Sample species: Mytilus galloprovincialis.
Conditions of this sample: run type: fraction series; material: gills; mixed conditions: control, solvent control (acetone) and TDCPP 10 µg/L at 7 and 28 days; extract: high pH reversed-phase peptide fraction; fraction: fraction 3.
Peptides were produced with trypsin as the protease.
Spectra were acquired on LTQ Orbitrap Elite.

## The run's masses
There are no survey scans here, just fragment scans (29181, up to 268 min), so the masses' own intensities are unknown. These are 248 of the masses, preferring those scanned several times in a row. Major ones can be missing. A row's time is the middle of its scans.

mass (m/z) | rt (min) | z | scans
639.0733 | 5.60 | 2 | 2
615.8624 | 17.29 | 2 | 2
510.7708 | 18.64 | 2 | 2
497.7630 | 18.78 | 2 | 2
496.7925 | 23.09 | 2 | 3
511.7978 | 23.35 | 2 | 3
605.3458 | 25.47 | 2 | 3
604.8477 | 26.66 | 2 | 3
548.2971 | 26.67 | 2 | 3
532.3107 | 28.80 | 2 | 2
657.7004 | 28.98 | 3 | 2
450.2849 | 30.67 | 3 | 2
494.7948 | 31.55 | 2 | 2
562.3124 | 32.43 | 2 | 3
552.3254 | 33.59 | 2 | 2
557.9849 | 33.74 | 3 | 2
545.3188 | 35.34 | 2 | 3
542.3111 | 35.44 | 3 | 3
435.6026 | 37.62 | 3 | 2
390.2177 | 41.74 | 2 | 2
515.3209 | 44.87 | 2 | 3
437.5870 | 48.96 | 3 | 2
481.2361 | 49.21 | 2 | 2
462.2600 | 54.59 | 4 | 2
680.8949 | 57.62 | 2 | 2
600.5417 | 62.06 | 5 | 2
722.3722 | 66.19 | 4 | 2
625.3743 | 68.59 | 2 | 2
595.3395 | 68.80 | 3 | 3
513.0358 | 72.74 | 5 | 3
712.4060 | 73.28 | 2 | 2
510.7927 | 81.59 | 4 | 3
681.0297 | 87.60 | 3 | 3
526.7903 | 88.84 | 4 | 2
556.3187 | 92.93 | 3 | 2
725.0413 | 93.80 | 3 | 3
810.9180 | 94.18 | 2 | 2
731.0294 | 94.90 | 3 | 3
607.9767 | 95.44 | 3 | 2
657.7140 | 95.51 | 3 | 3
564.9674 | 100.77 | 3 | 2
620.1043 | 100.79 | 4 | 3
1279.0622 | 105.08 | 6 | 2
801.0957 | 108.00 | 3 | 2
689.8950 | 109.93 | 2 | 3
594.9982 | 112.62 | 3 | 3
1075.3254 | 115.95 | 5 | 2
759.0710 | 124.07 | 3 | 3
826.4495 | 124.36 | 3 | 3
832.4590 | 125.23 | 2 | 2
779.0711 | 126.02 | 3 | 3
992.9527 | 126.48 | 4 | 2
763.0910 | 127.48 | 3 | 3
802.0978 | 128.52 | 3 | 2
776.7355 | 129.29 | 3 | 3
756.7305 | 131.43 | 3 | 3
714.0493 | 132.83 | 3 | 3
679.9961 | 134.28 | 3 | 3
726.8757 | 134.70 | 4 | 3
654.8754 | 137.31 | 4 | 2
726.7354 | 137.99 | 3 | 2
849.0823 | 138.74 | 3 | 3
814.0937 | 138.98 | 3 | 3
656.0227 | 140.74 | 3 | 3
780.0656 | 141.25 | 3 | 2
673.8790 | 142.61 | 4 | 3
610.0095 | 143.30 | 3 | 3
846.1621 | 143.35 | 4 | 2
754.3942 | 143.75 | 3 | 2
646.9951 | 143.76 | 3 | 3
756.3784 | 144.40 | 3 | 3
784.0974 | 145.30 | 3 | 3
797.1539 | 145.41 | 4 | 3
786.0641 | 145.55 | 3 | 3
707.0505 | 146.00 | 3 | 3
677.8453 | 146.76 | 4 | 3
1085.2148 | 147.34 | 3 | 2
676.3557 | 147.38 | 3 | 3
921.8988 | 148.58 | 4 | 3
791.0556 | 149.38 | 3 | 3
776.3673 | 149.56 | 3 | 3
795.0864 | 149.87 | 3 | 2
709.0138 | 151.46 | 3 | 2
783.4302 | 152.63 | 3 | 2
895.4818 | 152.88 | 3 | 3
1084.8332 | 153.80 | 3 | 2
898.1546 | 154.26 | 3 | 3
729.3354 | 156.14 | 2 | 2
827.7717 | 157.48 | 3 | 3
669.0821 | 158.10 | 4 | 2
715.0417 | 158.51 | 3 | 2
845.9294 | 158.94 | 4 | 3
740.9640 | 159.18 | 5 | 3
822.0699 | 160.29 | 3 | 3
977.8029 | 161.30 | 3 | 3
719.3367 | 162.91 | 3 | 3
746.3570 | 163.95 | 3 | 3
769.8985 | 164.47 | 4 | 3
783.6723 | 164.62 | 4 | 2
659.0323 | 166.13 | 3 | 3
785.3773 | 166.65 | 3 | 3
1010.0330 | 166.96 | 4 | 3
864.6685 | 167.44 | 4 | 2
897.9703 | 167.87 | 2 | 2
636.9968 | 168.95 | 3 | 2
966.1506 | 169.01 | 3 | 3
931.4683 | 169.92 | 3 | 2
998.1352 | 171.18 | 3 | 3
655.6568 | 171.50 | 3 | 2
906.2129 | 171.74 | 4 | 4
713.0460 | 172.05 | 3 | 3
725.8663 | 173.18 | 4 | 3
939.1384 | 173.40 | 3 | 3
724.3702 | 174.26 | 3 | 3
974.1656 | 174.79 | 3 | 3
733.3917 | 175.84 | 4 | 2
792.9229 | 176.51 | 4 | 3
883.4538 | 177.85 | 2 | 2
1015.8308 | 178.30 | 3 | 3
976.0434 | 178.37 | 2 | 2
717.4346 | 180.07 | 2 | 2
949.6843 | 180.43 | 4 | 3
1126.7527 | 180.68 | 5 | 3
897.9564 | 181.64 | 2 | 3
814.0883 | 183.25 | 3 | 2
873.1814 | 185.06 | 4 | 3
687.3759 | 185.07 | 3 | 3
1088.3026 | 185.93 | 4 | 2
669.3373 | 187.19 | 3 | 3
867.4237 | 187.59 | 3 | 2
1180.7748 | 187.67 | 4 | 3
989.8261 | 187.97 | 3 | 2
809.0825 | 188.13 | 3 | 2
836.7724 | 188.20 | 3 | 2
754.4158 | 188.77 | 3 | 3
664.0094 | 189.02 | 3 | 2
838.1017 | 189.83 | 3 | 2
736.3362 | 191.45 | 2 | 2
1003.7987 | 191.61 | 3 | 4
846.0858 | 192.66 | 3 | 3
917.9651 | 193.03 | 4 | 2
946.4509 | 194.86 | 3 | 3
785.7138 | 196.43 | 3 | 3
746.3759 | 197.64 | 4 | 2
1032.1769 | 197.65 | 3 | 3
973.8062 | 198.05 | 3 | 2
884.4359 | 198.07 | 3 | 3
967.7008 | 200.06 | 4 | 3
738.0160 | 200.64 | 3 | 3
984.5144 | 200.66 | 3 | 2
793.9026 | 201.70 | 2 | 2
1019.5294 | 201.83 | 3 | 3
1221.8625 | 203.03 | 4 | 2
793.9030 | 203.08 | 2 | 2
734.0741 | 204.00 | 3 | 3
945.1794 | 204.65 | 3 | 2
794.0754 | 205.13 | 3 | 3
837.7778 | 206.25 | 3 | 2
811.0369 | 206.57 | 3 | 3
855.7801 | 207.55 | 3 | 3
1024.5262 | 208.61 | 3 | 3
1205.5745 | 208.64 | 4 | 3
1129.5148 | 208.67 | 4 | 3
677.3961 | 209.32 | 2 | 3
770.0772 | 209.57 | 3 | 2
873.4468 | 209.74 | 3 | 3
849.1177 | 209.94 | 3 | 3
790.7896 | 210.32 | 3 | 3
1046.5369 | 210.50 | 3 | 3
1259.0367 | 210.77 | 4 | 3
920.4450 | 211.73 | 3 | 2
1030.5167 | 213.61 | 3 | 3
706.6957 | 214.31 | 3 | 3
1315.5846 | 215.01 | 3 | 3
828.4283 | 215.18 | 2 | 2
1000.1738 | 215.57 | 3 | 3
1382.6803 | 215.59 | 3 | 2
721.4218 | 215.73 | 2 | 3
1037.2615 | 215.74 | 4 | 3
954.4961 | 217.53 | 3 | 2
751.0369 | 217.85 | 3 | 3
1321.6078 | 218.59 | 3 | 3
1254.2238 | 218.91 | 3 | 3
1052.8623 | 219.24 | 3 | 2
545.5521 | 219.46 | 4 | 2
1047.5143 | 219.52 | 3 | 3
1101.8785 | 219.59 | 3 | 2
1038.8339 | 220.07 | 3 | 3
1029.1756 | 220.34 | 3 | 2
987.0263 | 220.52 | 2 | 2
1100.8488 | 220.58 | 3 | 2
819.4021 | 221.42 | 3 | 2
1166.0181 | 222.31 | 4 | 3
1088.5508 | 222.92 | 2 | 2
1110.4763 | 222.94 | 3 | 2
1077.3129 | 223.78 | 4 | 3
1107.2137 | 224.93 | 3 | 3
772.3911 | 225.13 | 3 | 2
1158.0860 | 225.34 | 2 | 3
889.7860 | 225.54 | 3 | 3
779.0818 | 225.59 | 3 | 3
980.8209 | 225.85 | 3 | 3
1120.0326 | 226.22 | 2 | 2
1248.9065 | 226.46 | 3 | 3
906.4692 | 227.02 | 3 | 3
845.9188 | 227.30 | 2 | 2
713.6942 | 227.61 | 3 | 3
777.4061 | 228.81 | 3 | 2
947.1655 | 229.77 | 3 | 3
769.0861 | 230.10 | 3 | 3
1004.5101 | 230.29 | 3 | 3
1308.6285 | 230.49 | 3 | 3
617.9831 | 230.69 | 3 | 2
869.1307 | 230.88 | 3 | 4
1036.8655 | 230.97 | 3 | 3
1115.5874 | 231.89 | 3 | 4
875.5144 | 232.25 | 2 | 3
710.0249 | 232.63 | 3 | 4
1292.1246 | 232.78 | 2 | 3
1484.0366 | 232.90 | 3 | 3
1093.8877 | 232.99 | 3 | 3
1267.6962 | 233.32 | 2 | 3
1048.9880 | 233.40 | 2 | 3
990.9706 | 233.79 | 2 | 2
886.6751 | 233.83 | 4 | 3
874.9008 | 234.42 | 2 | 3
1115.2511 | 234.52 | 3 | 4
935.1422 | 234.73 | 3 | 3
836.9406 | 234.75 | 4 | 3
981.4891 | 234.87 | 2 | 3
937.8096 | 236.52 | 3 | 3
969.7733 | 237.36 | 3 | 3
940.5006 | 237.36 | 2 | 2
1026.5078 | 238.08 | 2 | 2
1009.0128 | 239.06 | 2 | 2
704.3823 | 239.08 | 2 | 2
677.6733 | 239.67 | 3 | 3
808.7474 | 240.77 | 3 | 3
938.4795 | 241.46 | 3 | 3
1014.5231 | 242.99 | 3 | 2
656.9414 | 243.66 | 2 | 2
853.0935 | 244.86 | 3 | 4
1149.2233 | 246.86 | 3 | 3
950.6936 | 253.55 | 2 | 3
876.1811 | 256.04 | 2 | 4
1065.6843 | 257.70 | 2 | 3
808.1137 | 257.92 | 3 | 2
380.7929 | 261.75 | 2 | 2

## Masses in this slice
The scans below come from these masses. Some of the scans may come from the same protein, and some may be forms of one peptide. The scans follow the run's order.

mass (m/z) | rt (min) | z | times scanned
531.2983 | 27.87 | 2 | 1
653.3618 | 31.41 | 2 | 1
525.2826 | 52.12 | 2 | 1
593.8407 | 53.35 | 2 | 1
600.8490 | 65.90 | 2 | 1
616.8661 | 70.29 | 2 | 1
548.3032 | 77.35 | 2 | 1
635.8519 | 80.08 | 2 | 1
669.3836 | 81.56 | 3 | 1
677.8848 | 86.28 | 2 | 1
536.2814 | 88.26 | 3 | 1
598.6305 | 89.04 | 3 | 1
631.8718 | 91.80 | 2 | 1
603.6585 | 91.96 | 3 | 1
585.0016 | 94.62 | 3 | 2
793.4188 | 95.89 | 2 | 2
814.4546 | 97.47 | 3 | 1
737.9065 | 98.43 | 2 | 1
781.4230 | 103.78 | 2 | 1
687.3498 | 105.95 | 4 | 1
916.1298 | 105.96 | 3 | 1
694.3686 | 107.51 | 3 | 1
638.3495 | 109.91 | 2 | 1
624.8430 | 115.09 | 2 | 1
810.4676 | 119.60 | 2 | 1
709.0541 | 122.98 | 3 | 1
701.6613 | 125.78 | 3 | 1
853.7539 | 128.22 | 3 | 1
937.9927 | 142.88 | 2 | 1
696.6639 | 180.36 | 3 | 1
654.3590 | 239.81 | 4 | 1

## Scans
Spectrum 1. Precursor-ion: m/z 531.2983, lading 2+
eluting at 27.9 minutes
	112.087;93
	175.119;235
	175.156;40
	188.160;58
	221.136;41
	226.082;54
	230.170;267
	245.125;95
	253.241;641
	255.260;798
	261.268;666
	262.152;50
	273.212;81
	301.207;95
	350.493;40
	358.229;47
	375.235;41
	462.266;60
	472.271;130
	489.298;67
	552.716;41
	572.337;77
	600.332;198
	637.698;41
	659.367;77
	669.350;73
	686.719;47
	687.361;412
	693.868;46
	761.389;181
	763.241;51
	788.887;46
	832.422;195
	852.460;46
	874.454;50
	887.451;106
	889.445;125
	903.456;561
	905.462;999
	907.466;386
Annotation: b5 = 687.361, tag ion = 230.170, y1 = 175.119, b4 = 600.332, y7 = 761.389, b3 = 472.271, y2-17 = 245.125, b1 = 301.207, immonium R-17 = 112.087, a1 = 273.212, a4 = 572.337, a5 = 659.367, b5-18 = 669.350, y4 = 462.266, y2 = 262.152, b2 = 358.229, y3 = 375.235
Leading candidate: [+229.1629]-AGNQSLSR
Conf.: 99%

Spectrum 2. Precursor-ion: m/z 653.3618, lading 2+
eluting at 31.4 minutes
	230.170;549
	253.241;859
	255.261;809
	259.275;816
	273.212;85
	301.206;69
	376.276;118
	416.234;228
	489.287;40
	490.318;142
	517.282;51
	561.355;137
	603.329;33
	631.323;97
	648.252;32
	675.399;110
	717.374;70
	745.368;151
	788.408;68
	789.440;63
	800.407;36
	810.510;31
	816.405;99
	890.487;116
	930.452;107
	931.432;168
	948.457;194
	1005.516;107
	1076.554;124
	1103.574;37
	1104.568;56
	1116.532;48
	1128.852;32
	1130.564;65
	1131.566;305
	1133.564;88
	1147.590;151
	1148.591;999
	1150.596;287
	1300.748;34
Annotation: tag ion = 230.170, b2 = 416.234, b5 = 745.368, y2 = 490.318, y3 = 561.355, y1 = 376.276, y6 = 890.487, y4 = 675.399, b7 = 930.452, y7 = 1005.516, b6 = 816.405, b4 = 631.323, a1 = 273.212, a5 = 717.374, b1 = 301.206, a6 = 788.408, y5 = 789.440, b3 = 517.282, a3 = 489.287, a4 = 603.329
Leading candidate: [+229.1629]-ADTNNANK[+229.1629]
Conf.: 99%

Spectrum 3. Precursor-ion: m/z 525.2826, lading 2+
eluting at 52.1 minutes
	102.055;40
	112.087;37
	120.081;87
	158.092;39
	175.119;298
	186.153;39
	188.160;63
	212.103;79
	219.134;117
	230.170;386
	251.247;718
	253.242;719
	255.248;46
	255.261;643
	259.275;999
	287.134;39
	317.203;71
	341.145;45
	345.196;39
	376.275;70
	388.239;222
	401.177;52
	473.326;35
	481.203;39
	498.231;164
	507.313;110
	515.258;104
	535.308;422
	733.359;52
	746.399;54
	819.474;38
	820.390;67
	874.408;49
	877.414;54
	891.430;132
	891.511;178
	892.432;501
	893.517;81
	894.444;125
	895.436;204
Annotation: b3 = 535.308, tag ion = 230.170, y1 = 175.119, b2 = 388.239, y4-17 = 498.231, a3 = 507.313, y4 = 515.258, immonium F = 120.081, b1 = 317.203, b5 = 746.399, y6 = 733.359, y3-17 = 401.177, PNE internal = 341.145, immonium E = 102.055, y2-17 = 287.134, y1-17 = 158.092, immonium R-17 = 112.087
Leading candidate: [+229.1629]-SAFPNER
Conf.: 70%

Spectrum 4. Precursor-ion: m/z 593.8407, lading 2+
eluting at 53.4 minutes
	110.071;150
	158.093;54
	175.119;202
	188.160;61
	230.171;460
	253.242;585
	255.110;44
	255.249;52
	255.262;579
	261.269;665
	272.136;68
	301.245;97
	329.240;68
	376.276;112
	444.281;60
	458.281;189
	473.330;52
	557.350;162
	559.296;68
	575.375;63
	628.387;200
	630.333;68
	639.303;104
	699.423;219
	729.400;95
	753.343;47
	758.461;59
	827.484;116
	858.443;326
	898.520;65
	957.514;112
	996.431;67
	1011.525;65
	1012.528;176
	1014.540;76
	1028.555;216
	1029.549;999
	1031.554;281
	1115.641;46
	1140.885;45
Annotation: tag ion = 230.171, y8 = 858.443, b5 = 699.423, y1 = 175.119, b4 = 628.387, b2 = 458.281, b3 = 557.350, b6 = 827.484, a1 = 301.245, y7 = 729.400, b1 = 329.240, y2-17 = 272.136, y6 = 630.333, y5 = 559.296, b7 = 898.520, y1-17 = 158.093
Leading candidate: [+229.1629]-VEVAAQANR
Conf.: 99%

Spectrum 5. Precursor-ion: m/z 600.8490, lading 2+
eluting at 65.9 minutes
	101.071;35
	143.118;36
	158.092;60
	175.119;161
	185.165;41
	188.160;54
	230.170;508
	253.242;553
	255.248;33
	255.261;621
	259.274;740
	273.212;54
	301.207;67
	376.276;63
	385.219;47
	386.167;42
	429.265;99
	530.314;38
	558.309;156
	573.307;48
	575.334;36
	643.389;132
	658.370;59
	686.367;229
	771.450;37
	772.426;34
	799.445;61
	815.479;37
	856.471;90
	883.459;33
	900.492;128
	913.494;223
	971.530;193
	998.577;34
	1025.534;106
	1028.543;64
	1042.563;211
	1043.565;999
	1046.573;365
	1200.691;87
Annotation: tag ion = 230.170, b4 = 686.367, b7 = 913.494, y1 = 175.119, b3 = 558.309, y6 = 643.389, y8 = 900.492, b2 = 429.265, b6 = 856.471, p = 1200.691, b1 = 301.207, b5 = 799.445, y1-17 = 158.092, a4 = 658.370, a1 = 273.212, y4-17 = 385.219, QEQ internal = 386.167, a3 = 530.314, a5 = 771.450, immonium Q = 101.071, y7 = 772.426, y8-17 = 883.459
Leading candidate: [+229.1629]-AQEQLGGIR
Conf.: 99%

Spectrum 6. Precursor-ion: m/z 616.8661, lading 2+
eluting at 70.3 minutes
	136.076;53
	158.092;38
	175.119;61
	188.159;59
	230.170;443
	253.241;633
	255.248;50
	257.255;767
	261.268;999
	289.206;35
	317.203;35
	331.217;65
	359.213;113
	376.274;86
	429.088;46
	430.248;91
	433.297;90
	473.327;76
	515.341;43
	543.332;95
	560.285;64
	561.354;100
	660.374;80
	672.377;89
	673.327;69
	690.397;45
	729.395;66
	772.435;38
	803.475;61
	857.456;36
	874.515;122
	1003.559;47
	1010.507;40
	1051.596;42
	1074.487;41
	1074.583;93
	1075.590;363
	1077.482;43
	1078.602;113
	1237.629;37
Annotation: tag ion = 230.170, y7 = 874.515, b1 = 359.213, y4 = 561.354, b3 = 543.332, b2 = 430.248, y2 = 433.297, b4 = 672.377, y1 = 376.274, b5 = 729.395, a1 = 331.217, y6 = 803.475, y5 = 690.397, a3 = 515.341, b7 = 857.456
Leading candidate: [+229.1629]-EALEGAGK[+229.1629]
Conf.: 99%

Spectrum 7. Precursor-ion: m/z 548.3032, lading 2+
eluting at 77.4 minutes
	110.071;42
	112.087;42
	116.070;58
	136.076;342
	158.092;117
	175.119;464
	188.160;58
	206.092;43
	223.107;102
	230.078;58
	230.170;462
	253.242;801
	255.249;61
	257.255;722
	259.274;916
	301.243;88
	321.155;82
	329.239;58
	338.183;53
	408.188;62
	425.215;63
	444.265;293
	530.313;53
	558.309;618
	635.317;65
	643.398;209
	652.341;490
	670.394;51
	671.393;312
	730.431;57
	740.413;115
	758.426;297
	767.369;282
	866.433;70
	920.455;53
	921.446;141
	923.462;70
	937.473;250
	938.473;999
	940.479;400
Annotation: b3 = 558.309, y5 = 652.341, y1 = 175.119, tag ion = 230.170, immonium Y = 136.076, b4 = 671.393, b5 = 758.426, b2 = 444.265, y6 = 767.369, a4 = 643.398, y1-17 = 158.092, b5-18 = 740.413, a1 = 301.243, y2-17 = 321.155, y5-17 = 635.317, y3 = 425.215, y3-17 = 408.188, DN internal = 230.078, b1 = 329.239, a5 = 730.431, y2 = 338.183, a3 = 530.313, immonium R-17 = 112.087
Leading candidate: [+229.1629]-VDNLSYR
Conf.: 99%

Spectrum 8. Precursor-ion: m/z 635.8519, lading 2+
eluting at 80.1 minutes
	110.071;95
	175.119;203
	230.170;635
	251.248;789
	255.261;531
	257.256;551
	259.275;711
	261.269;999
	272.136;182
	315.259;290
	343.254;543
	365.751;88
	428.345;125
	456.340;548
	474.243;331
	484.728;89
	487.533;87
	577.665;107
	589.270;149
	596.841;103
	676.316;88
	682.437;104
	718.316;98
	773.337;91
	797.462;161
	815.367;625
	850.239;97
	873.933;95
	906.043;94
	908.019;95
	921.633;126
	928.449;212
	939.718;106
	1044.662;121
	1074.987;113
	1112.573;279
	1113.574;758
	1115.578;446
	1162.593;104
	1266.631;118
Annotation: tag ion = 230.170, y7 = 815.367, b2 = 456.340, b1 = 343.254, y4 = 474.243, a1 = 315.259, y8 = 928.449, y1 = 175.119, y2-17 = 272.136, b5 = 797.462, y5 = 589.270, a2 = 428.345, b4 = 682.437, y6 = 718.316
Leading candidate: [+229.1629]-LIPEDNANR
Conf.: 99%

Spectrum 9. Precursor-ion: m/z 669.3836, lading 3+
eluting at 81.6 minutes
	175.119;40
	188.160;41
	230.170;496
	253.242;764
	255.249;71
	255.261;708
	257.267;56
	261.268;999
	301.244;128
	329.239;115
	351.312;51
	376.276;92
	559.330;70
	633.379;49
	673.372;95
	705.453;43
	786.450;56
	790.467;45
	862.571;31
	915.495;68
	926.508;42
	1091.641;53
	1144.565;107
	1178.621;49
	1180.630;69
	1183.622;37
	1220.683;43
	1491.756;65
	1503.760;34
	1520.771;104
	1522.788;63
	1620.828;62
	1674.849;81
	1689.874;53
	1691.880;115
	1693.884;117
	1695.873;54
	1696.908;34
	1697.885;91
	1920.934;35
Annotation: tag ion = 230.170, a1 = 301.244, b1 = 329.239, b8 = 1144.565, b4 = 673.372, y1 = 376.276, b3 = 559.330, b6 = 915.495, b5 = 786.450, y5 = 1091.641, y6 = 1220.683, y3 = 862.571
Leading candidate: [+229.1629]-VTENLENDEK[+229.1629]K[+229.1629]
Conf.: 99%

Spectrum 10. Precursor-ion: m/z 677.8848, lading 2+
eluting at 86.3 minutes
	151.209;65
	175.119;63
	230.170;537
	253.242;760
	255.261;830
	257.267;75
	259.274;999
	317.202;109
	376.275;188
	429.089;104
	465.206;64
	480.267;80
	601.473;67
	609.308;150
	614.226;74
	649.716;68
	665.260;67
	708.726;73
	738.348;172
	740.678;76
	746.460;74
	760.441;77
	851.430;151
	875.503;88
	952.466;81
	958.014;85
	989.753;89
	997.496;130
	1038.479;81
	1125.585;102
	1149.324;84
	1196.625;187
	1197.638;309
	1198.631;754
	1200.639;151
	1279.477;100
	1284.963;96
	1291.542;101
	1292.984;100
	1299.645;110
Annotation: tag ion = 230.170, y1 = 376.275, b4 = 738.348, b5 = 851.430, b3 = 609.308, b1 = 317.202, y5 = 875.503, b2 = 480.267, y4 = 746.460
Leading candidate: [+229.1629]-SYEELQK[+229.1629]
Conf.: 85%

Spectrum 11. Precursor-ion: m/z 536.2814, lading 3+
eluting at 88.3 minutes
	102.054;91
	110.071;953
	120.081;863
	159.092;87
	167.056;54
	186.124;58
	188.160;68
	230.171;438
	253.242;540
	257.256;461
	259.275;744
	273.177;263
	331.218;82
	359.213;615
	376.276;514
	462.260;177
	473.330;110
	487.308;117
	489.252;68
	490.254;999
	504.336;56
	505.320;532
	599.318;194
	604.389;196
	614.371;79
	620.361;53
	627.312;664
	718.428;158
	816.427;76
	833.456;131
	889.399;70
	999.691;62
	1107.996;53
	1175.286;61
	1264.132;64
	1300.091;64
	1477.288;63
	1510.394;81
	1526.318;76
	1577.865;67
Annotation: b2 = 490.254, immonium H = 110.071, immonium F = 120.081, b3 = 627.312, b1 = 359.213, y2 = 505.320, y1 = 376.276, tag ion = 230.171, y3 = 604.389, a3 = 599.318, a2 = 462.260, y4 = 718.428, y5 = 833.456, y2-18 = 487.308, immonium E = 102.054, a1 = 331.218, y5-17 = 816.427
Leading candidate: [+229.1629]-EMHFDNVEK[+229.1629]
Conf.: 99%

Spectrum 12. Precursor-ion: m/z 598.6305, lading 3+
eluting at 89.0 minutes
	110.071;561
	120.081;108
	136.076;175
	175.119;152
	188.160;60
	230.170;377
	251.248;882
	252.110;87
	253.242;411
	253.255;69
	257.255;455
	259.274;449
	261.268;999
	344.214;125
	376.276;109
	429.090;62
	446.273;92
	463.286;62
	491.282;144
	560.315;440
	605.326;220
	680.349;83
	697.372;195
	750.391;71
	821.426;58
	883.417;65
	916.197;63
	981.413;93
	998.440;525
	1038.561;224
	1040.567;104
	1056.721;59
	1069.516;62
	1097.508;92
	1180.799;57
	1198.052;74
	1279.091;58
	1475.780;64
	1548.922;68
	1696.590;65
Annotation: immonium H = 110.071, b6 = 998.440, y5 = 560.315, tag ion = 230.170, b3 = 605.326, y6 = 697.372, immonium Y = 136.076, y1 = 175.119, b2 = 491.282, b1 = 344.214, immonium F = 120.081, b6-17 = 981.413, y4 = 446.273, b7 = 1097.508, y6-17 = 680.349, b5 = 883.417, a7 = 1069.516, a2 = 463.286
Leading candidate: [+229.1629]-NFNYDDVHNVTAR
Conf.: 99%

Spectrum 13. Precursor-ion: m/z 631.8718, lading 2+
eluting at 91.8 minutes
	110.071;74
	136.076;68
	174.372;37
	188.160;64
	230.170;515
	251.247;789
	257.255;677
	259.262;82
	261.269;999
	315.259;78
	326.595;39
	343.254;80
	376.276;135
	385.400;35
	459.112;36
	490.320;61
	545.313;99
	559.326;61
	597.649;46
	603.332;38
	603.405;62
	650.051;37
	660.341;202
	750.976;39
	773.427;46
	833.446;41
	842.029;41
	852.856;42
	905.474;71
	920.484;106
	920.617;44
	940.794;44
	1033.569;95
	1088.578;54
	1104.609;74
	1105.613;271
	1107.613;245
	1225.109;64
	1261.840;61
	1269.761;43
Annotation: tag ion = 230.170, b4 = 660.341, y1 = 376.276, y6 = 920.484, b3 = 545.313, b1 = 343.254, a1 = 315.259, y3 = 603.405, y2 = 490.320, b5 = 773.427
Leading candidate: [+229.1629]-LSDDINK[+229.1629]
Conf.: 90%

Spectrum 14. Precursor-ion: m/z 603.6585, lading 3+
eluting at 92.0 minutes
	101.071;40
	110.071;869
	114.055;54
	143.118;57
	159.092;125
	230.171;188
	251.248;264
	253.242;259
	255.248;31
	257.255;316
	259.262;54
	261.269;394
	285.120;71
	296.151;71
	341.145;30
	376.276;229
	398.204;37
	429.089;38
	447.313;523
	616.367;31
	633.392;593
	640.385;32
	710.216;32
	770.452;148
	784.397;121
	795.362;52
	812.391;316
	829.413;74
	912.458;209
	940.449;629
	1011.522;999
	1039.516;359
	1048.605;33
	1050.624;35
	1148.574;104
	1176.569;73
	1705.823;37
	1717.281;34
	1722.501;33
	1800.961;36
Annotation: a9 = 1011.522, immonium H = 110.071, b8 = 940.449, y3 = 633.392, y2 = 447.313, b9 = 1039.516, b7 = 812.391, y1 = 376.276, a8 = 912.458, tag ion = 230.171, y4 = 770.452, immonium W = 159.092, a7 = 784.397, a10 = 1148.574, b10 = 1176.569, b3 = 285.120, b1 = 114.055, b7-17 = 795.362, immonium Q = 101.071, b4 = 398.204, y3-17 = 616.367
Leading candidate: [+42.0106]-AGNIREEQVHWAK[+229.1629]
Conf.: 99%

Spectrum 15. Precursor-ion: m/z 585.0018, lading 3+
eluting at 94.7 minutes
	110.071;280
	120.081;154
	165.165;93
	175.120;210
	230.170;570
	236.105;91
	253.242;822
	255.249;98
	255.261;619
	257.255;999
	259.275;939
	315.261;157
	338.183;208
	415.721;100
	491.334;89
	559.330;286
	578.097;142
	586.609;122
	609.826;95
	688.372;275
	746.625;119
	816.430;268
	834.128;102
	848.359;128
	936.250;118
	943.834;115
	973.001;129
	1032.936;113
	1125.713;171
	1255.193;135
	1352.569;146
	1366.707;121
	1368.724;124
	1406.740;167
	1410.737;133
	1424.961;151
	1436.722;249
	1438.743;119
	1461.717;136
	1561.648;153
Annotation: tag ion = 230.170, b3 = 559.330, b4 = 688.372, b5 = 816.430, y1 = 175.120, y2 = 338.183, a1 = 315.261, y9 = 1410.737
Leading candidate: [+229.1629]-ITDEQLK[+229.1629]EYR
Conf.: 90%

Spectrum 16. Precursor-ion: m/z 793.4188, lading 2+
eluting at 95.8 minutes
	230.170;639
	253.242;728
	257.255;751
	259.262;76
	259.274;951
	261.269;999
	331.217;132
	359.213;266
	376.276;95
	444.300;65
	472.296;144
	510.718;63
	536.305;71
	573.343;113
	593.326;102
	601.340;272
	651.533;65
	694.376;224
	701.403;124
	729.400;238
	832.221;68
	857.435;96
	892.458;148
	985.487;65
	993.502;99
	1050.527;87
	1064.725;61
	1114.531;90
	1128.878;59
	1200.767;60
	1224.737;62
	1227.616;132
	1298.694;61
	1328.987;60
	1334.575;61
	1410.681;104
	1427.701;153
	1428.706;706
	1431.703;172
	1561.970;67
Annotation: tag ion = 230.170, b3 = 601.340, b1 = 359.213, b4 = 729.400, y4 = 694.376, b5 = 892.458, b2 = 472.296, y8 = 1227.616, a1 = 331.217, a4 = 701.403, a3 = 573.343, y3 = 593.326, b6 = 993.502, y5 = 857.435, y1 = 376.276, y7 = 1114.531, b7 = 1050.527, y2 = 536.305, y6 = 985.487, a2 = 444.300
Leading candidate: [+229.1629]-ELEQYTGC[+57.0215]K[+229.1629]
Conf.: 99%

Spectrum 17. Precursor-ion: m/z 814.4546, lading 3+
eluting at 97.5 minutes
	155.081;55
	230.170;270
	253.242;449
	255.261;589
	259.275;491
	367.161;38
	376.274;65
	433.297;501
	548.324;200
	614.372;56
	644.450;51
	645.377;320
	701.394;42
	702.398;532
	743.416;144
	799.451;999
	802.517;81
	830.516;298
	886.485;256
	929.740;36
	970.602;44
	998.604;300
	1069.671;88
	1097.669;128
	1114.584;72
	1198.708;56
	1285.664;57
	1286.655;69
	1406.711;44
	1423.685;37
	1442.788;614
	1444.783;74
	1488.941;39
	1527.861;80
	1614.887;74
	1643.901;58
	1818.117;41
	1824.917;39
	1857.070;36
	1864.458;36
Annotation: y6 = 799.451, b10 = 1442.788, y5 = 702.398, y2 = 433.297, y4 = 645.377, b6 = 998.604, b4 = 830.516, tag ion = 230.170, y7 = 886.485, y3 = 548.324, b7 = 1097.669, a7 = 1069.671, a4 = 802.517, y9 = 1114.584, y1 = 376.274, PG internal = 155.081, b2 = 644.450, a6 = 970.602, PGPD internal = 367.161
Leading candidate: [+229.1629]-GK[+229.1629]GEPAVTEDLSPGPDGK[+229.1629]
Conf.: 99%

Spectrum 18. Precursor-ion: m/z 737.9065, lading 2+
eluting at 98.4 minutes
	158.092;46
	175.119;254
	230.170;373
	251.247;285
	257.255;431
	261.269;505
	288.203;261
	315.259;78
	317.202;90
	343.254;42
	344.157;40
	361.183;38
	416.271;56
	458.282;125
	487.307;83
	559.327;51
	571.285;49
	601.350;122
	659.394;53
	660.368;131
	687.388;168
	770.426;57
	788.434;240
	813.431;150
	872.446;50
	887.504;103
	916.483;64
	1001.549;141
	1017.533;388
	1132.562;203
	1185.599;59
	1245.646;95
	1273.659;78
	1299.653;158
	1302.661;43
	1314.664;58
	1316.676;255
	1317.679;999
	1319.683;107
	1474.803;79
Annotation: y9 = 1017.533, tag ion = 230.170, y1 = 175.119, b5 = 788.434, y10 = 1132.562, b4 = 687.388, b7 = 1001.549, b2 = 458.282, b6 = 887.504, p = 1474.803, a1 = 315.259, y8 = 916.483, b5-18 = 770.426, a4 = 659.394, b3 = 559.327, y5-17 = 571.285, y1-17 = 158.092, b1 = 343.254, y3-17 = 344.157, y3 = 361.183
Leading candidate: [+229.1629]-IDTQTVNIGER
Conf.: 99%

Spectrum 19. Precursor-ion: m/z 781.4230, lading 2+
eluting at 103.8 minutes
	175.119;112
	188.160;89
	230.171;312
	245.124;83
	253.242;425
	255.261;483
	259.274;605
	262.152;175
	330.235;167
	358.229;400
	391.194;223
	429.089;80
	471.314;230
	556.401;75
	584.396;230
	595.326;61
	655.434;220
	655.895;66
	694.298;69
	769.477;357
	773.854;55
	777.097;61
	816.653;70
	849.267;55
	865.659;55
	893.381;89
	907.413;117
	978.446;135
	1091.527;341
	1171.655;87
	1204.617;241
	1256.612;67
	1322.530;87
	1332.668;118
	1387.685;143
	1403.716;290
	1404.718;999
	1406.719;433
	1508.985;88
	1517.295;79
Annotation: b1 = 358.229, b5 = 769.477, y10 = 1091.527, tag ion = 230.171, y11 = 1204.617, b2 = 471.314, b3 = 584.396, y3 = 391.194, b4 = 655.434, y2 = 262.152, a1 = 330.235, y9 = 978.446, y8 = 907.413, y1 = 175.119, b9 = 1171.655, y2-17 = 245.124, a3 = 556.401, y6 = 694.298
Leading candidate: [+229.1629]-QLLANVTSDESR
Conf.: 99%

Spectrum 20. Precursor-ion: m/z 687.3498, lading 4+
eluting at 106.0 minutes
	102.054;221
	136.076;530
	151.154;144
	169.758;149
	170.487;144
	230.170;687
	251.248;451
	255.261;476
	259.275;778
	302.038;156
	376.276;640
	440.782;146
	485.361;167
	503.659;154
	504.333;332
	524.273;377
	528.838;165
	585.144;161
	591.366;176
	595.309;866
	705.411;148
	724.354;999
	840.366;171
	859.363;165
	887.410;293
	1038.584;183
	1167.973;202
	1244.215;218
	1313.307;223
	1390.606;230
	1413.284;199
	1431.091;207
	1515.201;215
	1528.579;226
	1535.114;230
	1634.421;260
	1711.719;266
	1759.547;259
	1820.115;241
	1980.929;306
Annotation: b4 = 724.354, b3 = 595.309, tag ion = 230.170, y1 = 376.276, immonium Y = 136.076, b2 = 524.273, y2 = 504.333, b5 = 887.410, b10 = 1390.606, immonium E = 102.054, y3 = 591.366, y4 = 705.411
Leading candidate: [+229.1629]-YMAEYSSEEARPGIVENSQK[+229.1629]
Conf.: 90%

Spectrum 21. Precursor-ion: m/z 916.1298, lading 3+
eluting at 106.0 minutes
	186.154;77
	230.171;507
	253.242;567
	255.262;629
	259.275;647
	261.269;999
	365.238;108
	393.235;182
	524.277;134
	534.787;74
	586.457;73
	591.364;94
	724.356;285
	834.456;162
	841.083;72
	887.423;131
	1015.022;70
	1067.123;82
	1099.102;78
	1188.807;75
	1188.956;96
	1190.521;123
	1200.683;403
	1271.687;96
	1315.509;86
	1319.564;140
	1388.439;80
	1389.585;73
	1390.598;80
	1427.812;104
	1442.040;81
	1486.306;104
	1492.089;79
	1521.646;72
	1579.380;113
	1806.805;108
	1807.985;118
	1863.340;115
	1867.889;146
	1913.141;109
Same neutral mass as scan 20, in a different charge state and at about the same time. Shared peaks include scan 20's b2, b4, b5, b10 and y3.
Annotation: tag ion = 230.171, y9 = 1200.683, b4 = 724.356, b1 = 393.235, y5 = 834.456, b9 = 1319.564, b2 = 524.277, b5 = 887.423, b8 = 1190.521, a1 = 365.238, y11 = 1427.812, y3 = 591.364, b10 = 1390.598
Leading candidate: [+229.1629]-YMAEYSSEEARPGIVENSQK[+229.1629]
Conf.: 99%

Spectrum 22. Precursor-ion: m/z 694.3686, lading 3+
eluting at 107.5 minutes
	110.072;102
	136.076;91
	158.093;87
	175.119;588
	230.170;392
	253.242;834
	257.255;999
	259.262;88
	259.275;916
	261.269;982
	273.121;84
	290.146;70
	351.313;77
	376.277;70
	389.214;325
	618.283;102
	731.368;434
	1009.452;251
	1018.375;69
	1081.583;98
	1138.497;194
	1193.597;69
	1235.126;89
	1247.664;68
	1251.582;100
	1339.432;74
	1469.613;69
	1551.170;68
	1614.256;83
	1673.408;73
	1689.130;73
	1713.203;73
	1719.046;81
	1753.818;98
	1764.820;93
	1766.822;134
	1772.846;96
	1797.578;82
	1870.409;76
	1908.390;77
Annotation: y1 = 175.119, y6 = 731.368, tag ion = 230.170, y3 = 389.214, y8 = 1009.452, y9 = 1138.497, y5 = 618.283, y10 = 1251.582, immonium Y = 136.076, y1-17 = 158.093, y2-17 = 273.121, y2 = 290.146
Leading candidate: [+229.1629]-NK[+229.1629]ELEYDLNDVDR
Conf.: 99%

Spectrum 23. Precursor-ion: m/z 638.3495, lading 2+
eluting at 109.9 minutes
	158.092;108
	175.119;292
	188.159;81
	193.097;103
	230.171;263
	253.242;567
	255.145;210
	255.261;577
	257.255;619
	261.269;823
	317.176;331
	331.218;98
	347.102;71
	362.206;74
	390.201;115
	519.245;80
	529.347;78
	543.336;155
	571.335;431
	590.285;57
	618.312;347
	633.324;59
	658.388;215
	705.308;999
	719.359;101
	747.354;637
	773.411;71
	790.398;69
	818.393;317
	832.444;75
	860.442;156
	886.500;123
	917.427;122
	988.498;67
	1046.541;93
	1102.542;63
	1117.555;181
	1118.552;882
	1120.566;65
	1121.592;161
Annotation: b4 = 747.354, b3 = 618.312, y1 = 175.119, tag ion = 230.171, y5 = 658.388, b5 = 860.442, y7 = 886.500, b1 = 390.201, y1-17 = 158.092, a4 = 719.359, y4 = 529.347, a5 = 832.444, a1 = 362.206, y6 = 773.411, b6 = 988.498
Leading candidate: [+229.1629]-C[+57.0215]IDEIQLR
Conf.: 99%

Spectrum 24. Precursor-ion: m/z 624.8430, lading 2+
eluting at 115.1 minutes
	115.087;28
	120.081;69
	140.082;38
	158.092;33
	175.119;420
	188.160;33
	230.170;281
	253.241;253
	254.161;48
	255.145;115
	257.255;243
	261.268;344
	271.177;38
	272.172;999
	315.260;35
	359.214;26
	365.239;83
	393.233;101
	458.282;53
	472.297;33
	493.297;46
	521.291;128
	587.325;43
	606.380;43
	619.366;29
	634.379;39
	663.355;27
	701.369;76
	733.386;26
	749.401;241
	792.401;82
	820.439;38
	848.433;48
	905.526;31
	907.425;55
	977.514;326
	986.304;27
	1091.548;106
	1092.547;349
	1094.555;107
Annotation: y2 = 272.172, y1 = 175.119, b6 = 977.514, tag ion = 230.170, b4 = 749.401, b2 = 521.291, y2-17 = 255.145, b1 = 393.233, a1 = 365.239, y2-18 = 254.161, a2 = 493.297, a3 = 606.380, b3 = 634.379, y1-17 = 158.092
Leading candidate: [+229.1629]-YQIDLDPR
Conf.: 99%

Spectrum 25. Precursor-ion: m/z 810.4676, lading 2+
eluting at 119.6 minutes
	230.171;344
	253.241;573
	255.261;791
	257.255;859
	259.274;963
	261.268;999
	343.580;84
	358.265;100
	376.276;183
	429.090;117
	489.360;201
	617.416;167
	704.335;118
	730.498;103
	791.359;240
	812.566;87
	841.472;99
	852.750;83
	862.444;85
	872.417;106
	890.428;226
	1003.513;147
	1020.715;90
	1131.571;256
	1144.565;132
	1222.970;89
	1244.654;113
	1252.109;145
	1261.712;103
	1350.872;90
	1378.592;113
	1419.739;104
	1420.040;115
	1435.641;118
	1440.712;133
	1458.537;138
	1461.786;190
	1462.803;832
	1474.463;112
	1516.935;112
Annotation: tag ion = 230.171, b8 = 1131.571, b5 = 791.359, b6 = 890.428, y2 = 489.360, y1 = 376.276, y3 = 617.416, b7 = 1003.513, b4 = 704.335, b9 = 1244.654, b6-18 = 872.417, y9 = 1261.712, y4 = 730.498, y1-18 = 358.265
Leading candidate: [+229.1629]-EESESVLQLK[+229.1629]
Conf.: 99%

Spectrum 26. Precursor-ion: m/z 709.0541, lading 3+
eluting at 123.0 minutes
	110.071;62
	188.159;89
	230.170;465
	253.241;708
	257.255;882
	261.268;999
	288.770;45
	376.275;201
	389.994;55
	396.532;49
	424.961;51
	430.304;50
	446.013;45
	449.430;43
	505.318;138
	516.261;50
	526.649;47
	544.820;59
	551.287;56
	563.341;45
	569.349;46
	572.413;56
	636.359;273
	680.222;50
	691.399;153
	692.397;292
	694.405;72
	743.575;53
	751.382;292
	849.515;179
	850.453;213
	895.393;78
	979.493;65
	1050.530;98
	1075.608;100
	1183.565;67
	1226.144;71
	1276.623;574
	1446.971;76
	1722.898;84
Annotation: y9 = 1276.623, tag ion = 230.170, y4 = 751.382, y3 = 636.359, y5 = 850.453, y1 = 376.275, b3 = 849.515, y2 = 505.318, b5 = 1075.608, y7 = 1050.530, y6 = 979.493
Leading candidate: [+229.1629]-K[+229.1629]FDPEAEVDMEK[+229.1629]
Conf.: 99%

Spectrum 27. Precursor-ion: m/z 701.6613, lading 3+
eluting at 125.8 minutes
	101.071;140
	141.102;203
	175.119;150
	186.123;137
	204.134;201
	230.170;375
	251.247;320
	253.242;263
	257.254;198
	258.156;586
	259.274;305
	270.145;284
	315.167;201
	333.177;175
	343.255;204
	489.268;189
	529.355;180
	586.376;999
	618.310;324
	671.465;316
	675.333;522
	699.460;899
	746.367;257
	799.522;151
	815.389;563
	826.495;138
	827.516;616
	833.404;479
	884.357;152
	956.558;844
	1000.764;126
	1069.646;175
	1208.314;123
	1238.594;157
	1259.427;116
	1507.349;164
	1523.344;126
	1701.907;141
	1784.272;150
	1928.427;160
Annotation: y2-18 = 258.156, b6-18 = 815.389, b4 = 675.333, b6 = 833.404, tag ion = 230.170, b3 = 618.310, b5 = 746.367, GASV internal = 315.167, b2 = 489.268, y7 = 884.357, y1 = 175.119
Leading candidate: [+229.1629]-C[+57.0215]VEGASVSSIC[+57.0215]EFGDTR
Conf.: 90%

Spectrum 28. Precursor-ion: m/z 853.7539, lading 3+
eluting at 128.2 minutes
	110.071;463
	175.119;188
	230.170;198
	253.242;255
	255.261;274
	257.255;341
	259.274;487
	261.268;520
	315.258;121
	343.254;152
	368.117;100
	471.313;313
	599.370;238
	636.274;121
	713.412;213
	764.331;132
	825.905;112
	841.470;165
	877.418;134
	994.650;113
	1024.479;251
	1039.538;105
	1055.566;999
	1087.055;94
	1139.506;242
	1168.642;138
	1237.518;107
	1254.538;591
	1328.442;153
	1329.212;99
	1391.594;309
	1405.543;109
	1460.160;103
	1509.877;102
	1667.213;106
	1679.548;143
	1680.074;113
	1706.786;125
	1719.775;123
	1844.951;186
Annotation: b7 = 1055.566, y10 = 1254.538, immonium H = 110.071, b2 = 471.313, y11 = 1391.594, y8 = 1024.479, y9 = 1139.506, b3 = 599.370, b4 = 713.412, tag ion = 230.170, y1 = 175.119, b5 = 841.470, b1 = 343.254, b8 = 1168.642, y7 = 877.418, y6 = 764.331, y5 = 636.274, a1 = 315.258, y10-17 = 1237.518, HDD internal = 368.117
Leading candidate: [+229.1629]-LQQNQVDIHDDFIQSC[+57.0215]VDR
Conf.: 99%

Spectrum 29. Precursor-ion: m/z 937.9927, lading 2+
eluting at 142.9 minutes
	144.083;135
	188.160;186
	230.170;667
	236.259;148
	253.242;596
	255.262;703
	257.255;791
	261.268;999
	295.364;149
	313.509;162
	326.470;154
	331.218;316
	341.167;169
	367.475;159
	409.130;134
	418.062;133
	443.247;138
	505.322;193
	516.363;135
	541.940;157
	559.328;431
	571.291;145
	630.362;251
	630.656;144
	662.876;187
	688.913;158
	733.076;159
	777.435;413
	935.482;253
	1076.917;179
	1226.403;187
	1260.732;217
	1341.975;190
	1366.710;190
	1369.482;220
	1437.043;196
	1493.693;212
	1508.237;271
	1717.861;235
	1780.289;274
Annotation: tag ion = 230.170, b3 = 559.328, b5 = 777.435, b1 = 331.218, y6 = 935.482, b4 = 630.362, y2 = 505.322
Leading candidate: [+229.1629]-TIDAFYTEAEEK[+229.1629]
Conf.: 99%

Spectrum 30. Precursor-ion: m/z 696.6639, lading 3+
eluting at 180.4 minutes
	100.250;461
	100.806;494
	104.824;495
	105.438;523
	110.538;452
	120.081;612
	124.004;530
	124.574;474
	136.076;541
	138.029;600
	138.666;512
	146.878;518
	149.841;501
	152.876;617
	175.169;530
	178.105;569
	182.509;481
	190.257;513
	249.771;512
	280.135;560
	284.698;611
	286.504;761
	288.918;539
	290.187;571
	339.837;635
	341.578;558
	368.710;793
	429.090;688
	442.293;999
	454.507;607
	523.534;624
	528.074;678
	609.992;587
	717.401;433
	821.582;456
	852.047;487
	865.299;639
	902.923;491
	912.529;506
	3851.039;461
Annotation: none made
Leading candidate: unknown

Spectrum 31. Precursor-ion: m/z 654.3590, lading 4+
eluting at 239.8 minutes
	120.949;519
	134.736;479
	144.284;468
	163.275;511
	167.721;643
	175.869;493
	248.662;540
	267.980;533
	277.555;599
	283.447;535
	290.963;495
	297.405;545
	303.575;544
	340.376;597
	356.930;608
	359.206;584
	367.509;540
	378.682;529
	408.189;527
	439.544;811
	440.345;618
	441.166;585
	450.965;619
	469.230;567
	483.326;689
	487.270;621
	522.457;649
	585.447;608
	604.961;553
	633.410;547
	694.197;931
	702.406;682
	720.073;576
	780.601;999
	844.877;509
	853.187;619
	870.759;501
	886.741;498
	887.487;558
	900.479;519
Annotation: none made
Leading candidate: unassigned

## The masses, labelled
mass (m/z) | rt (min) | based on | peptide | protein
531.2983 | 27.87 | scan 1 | [+229.1629]-AGNQSLSR | Centrosomal protein CEP135 (A0A8B6DNA3)
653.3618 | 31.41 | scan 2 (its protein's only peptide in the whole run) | [+229.1629]-ADTNNANK[+229.1629] | Uncharacterized protein (A0A8B6FSI9) (rests on one peptide)
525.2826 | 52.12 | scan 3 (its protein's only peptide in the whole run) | [+229.1629]-SAFPNER (uncertain) | Uncharacterized protein (A0A3L5TT80), if the peptide is right (rests on one peptide)
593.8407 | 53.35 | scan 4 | [+229.1629]-VEVAAQANR | 14-3-3 protein gamma/eta (A0A8B6CDR3)
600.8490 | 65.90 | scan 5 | [+229.1629]-AQEQLGGIR | Centriolin (A0A8B6DEI8)
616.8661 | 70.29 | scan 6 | [+229.1629]-EALEGAGK[+229.1629] | ATP-binding cassette, subfamily B (MDR/TAP), member 1 (A0A8B6DW57)
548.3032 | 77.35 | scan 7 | [+229.1629]-VDNLSYR | Splicing factor, arginine/serine-rich 2 (A0A8B6D9Q5)
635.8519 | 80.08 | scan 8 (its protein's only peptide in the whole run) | [+229.1629]-LIPEDNANR | Solute carrier family 35 member F6 (A0A8B6CL58) (rests on one peptide)
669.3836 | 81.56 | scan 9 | [+229.1629]-VTENLENDEK[+229.1629]K[+229.1629] | 14-3-3 protein epsilon (A0A8B6CCD5)
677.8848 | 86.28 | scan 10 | [+229.1629]-SYEELQK[+229.1629] | Centriolin (A0A8B6DEI8)
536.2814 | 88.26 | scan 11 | [+229.1629]-EMHFDNVEK[+229.1629] | Transglutaminase-like domain-containing protein (A0A8B6H439)
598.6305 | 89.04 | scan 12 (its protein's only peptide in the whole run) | [+229.1629]-NFNYDDVHNVTAR | NADH dehydrogenase [ubiquinone] 1 alpha subcomplex subunit 9, mitochondrial (A0A8B6DFM5) (rests on one peptide)
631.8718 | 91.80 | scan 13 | [+229.1629]-LSDDINK[+229.1629] | ATP-binding cassette, subfamily B (MDR/TAP), member 1 (A0A8B6DW57)
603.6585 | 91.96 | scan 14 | [+42.0106]-AGNIREEQVHWAK[+229.1629] | 14-3-3 protein epsilon (A0A8B6CCD5)
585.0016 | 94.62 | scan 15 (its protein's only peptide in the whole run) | [+229.1629]-ITDEQLK[+229.1629]EYR | Sulfhydryl light chain (A0A8B6GZU4) (rests on one peptide)
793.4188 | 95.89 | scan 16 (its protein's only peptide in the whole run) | [+229.1629]-ELEQYTGC[+57.0215]K[+229.1629] | Protein quaking (A0A8B6EVJ5) (rests on one peptide)
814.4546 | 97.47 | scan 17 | [+229.1629]-GK[+229.1629]GEPAVTEDLSPGPDGK[+229.1629] | Adducin (A0A8B6HF54)
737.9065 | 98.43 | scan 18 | [+229.1629]-IDTQTVNIGER | Heparan sulfate proteoglycan 2 (Perlecan) (A0A8B6E7A6)
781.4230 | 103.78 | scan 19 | [+229.1629]-QLLANVTSDESR | 14-3-3 protein epsilon (A0A8B6CCD5)
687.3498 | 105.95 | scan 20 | [+229.1629]-YMAEYSSEEARPGIVENSQK[+229.1629] | 14-3-3 protein epsilon (A0A8B6CCD5)
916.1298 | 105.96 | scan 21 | [+229.1629]-YMAEYSSEEARPGIVENSQK[+229.1629] | 14-3-3 protein epsilon (A0A8B6CCD5)
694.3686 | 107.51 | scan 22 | [+229.1629]-NK[+229.1629]ELEYDLNDVDR | Centrosomal protein CEP135 (A0A8B6DNA3)
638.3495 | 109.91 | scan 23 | [+229.1629]-C[+57.0215]IDEIQLR | Proteasome subunit beta (A0A8B6CKU0)
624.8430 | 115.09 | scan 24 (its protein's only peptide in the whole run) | [+229.1629]-YQIDLDPR | non-specific serine/threonine protein kinase (A0A8B6G6Y8) (rests on one peptide)
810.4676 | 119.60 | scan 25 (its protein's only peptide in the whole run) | [+229.1629]-EESESVLQLK[+229.1629] | Serine/threonine-protein phosphatase (A0A8B6EPD3) (rests on one peptide)
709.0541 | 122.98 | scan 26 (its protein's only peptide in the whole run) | [+229.1629]-K[+229.1629]FDPEAEVDMEK[+229.1629] | Dimethylargininase (A0A8B6D255) (rests on one peptide)
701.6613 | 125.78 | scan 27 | [+229.1629]-C[+57.0215]VEGASVSSIC[+57.0215]EFGDTR | Peptidase M24 domain-containing protein (A0A8B6DFV3)
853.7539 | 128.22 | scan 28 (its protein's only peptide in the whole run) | [+229.1629]-LQQNQVDIHDDFIQSC[+57.0215]VDR | Ubiquitin carboxyl-terminal hydrolase 9/24 (A0A8B6BZS0) (rests on one peptide)
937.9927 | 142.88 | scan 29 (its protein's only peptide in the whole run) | [+229.1629]-TIDAFYTEAEEK[+229.1629] | long-chain-fatty-acid--CoA ligase (A0A8B6BSQ7) (rests on one peptide)
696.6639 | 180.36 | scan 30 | not assigned | -
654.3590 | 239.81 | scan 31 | not assigned | -

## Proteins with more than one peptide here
- Scans 1 and 22: 2 peptides of Centrosomal protein CEP135 (MGAL_10B079780, A0A8B6DNA3). These scans cover residues 324-336 and 382-389 of its 566 residues.
- Scans 5 and 10: 2 peptides of Centriolin (MGAL_10B019106, A0A8B6DEI8). These scans cover residues 1753-1761 and 2303-2309 of its 2635 residues.
- Scans 6 and 13: 2 peptides of ATP-binding cassette, subfamily B (MDR/TAP), member 1 (MGAL_10B000800, A0A8B6DW57). These scans cover residues 227-233 and 1397-1404 of its 1789 residues.
- Scans 9, 14, 19, 20 and 21: 4 peptides of 14-3-3 protein epsilon (MGAL_10B073787, A0A8B6CCD5). These scans cover residues 2-14, 32-42, 112-123 and 136-155 of its 248 residues.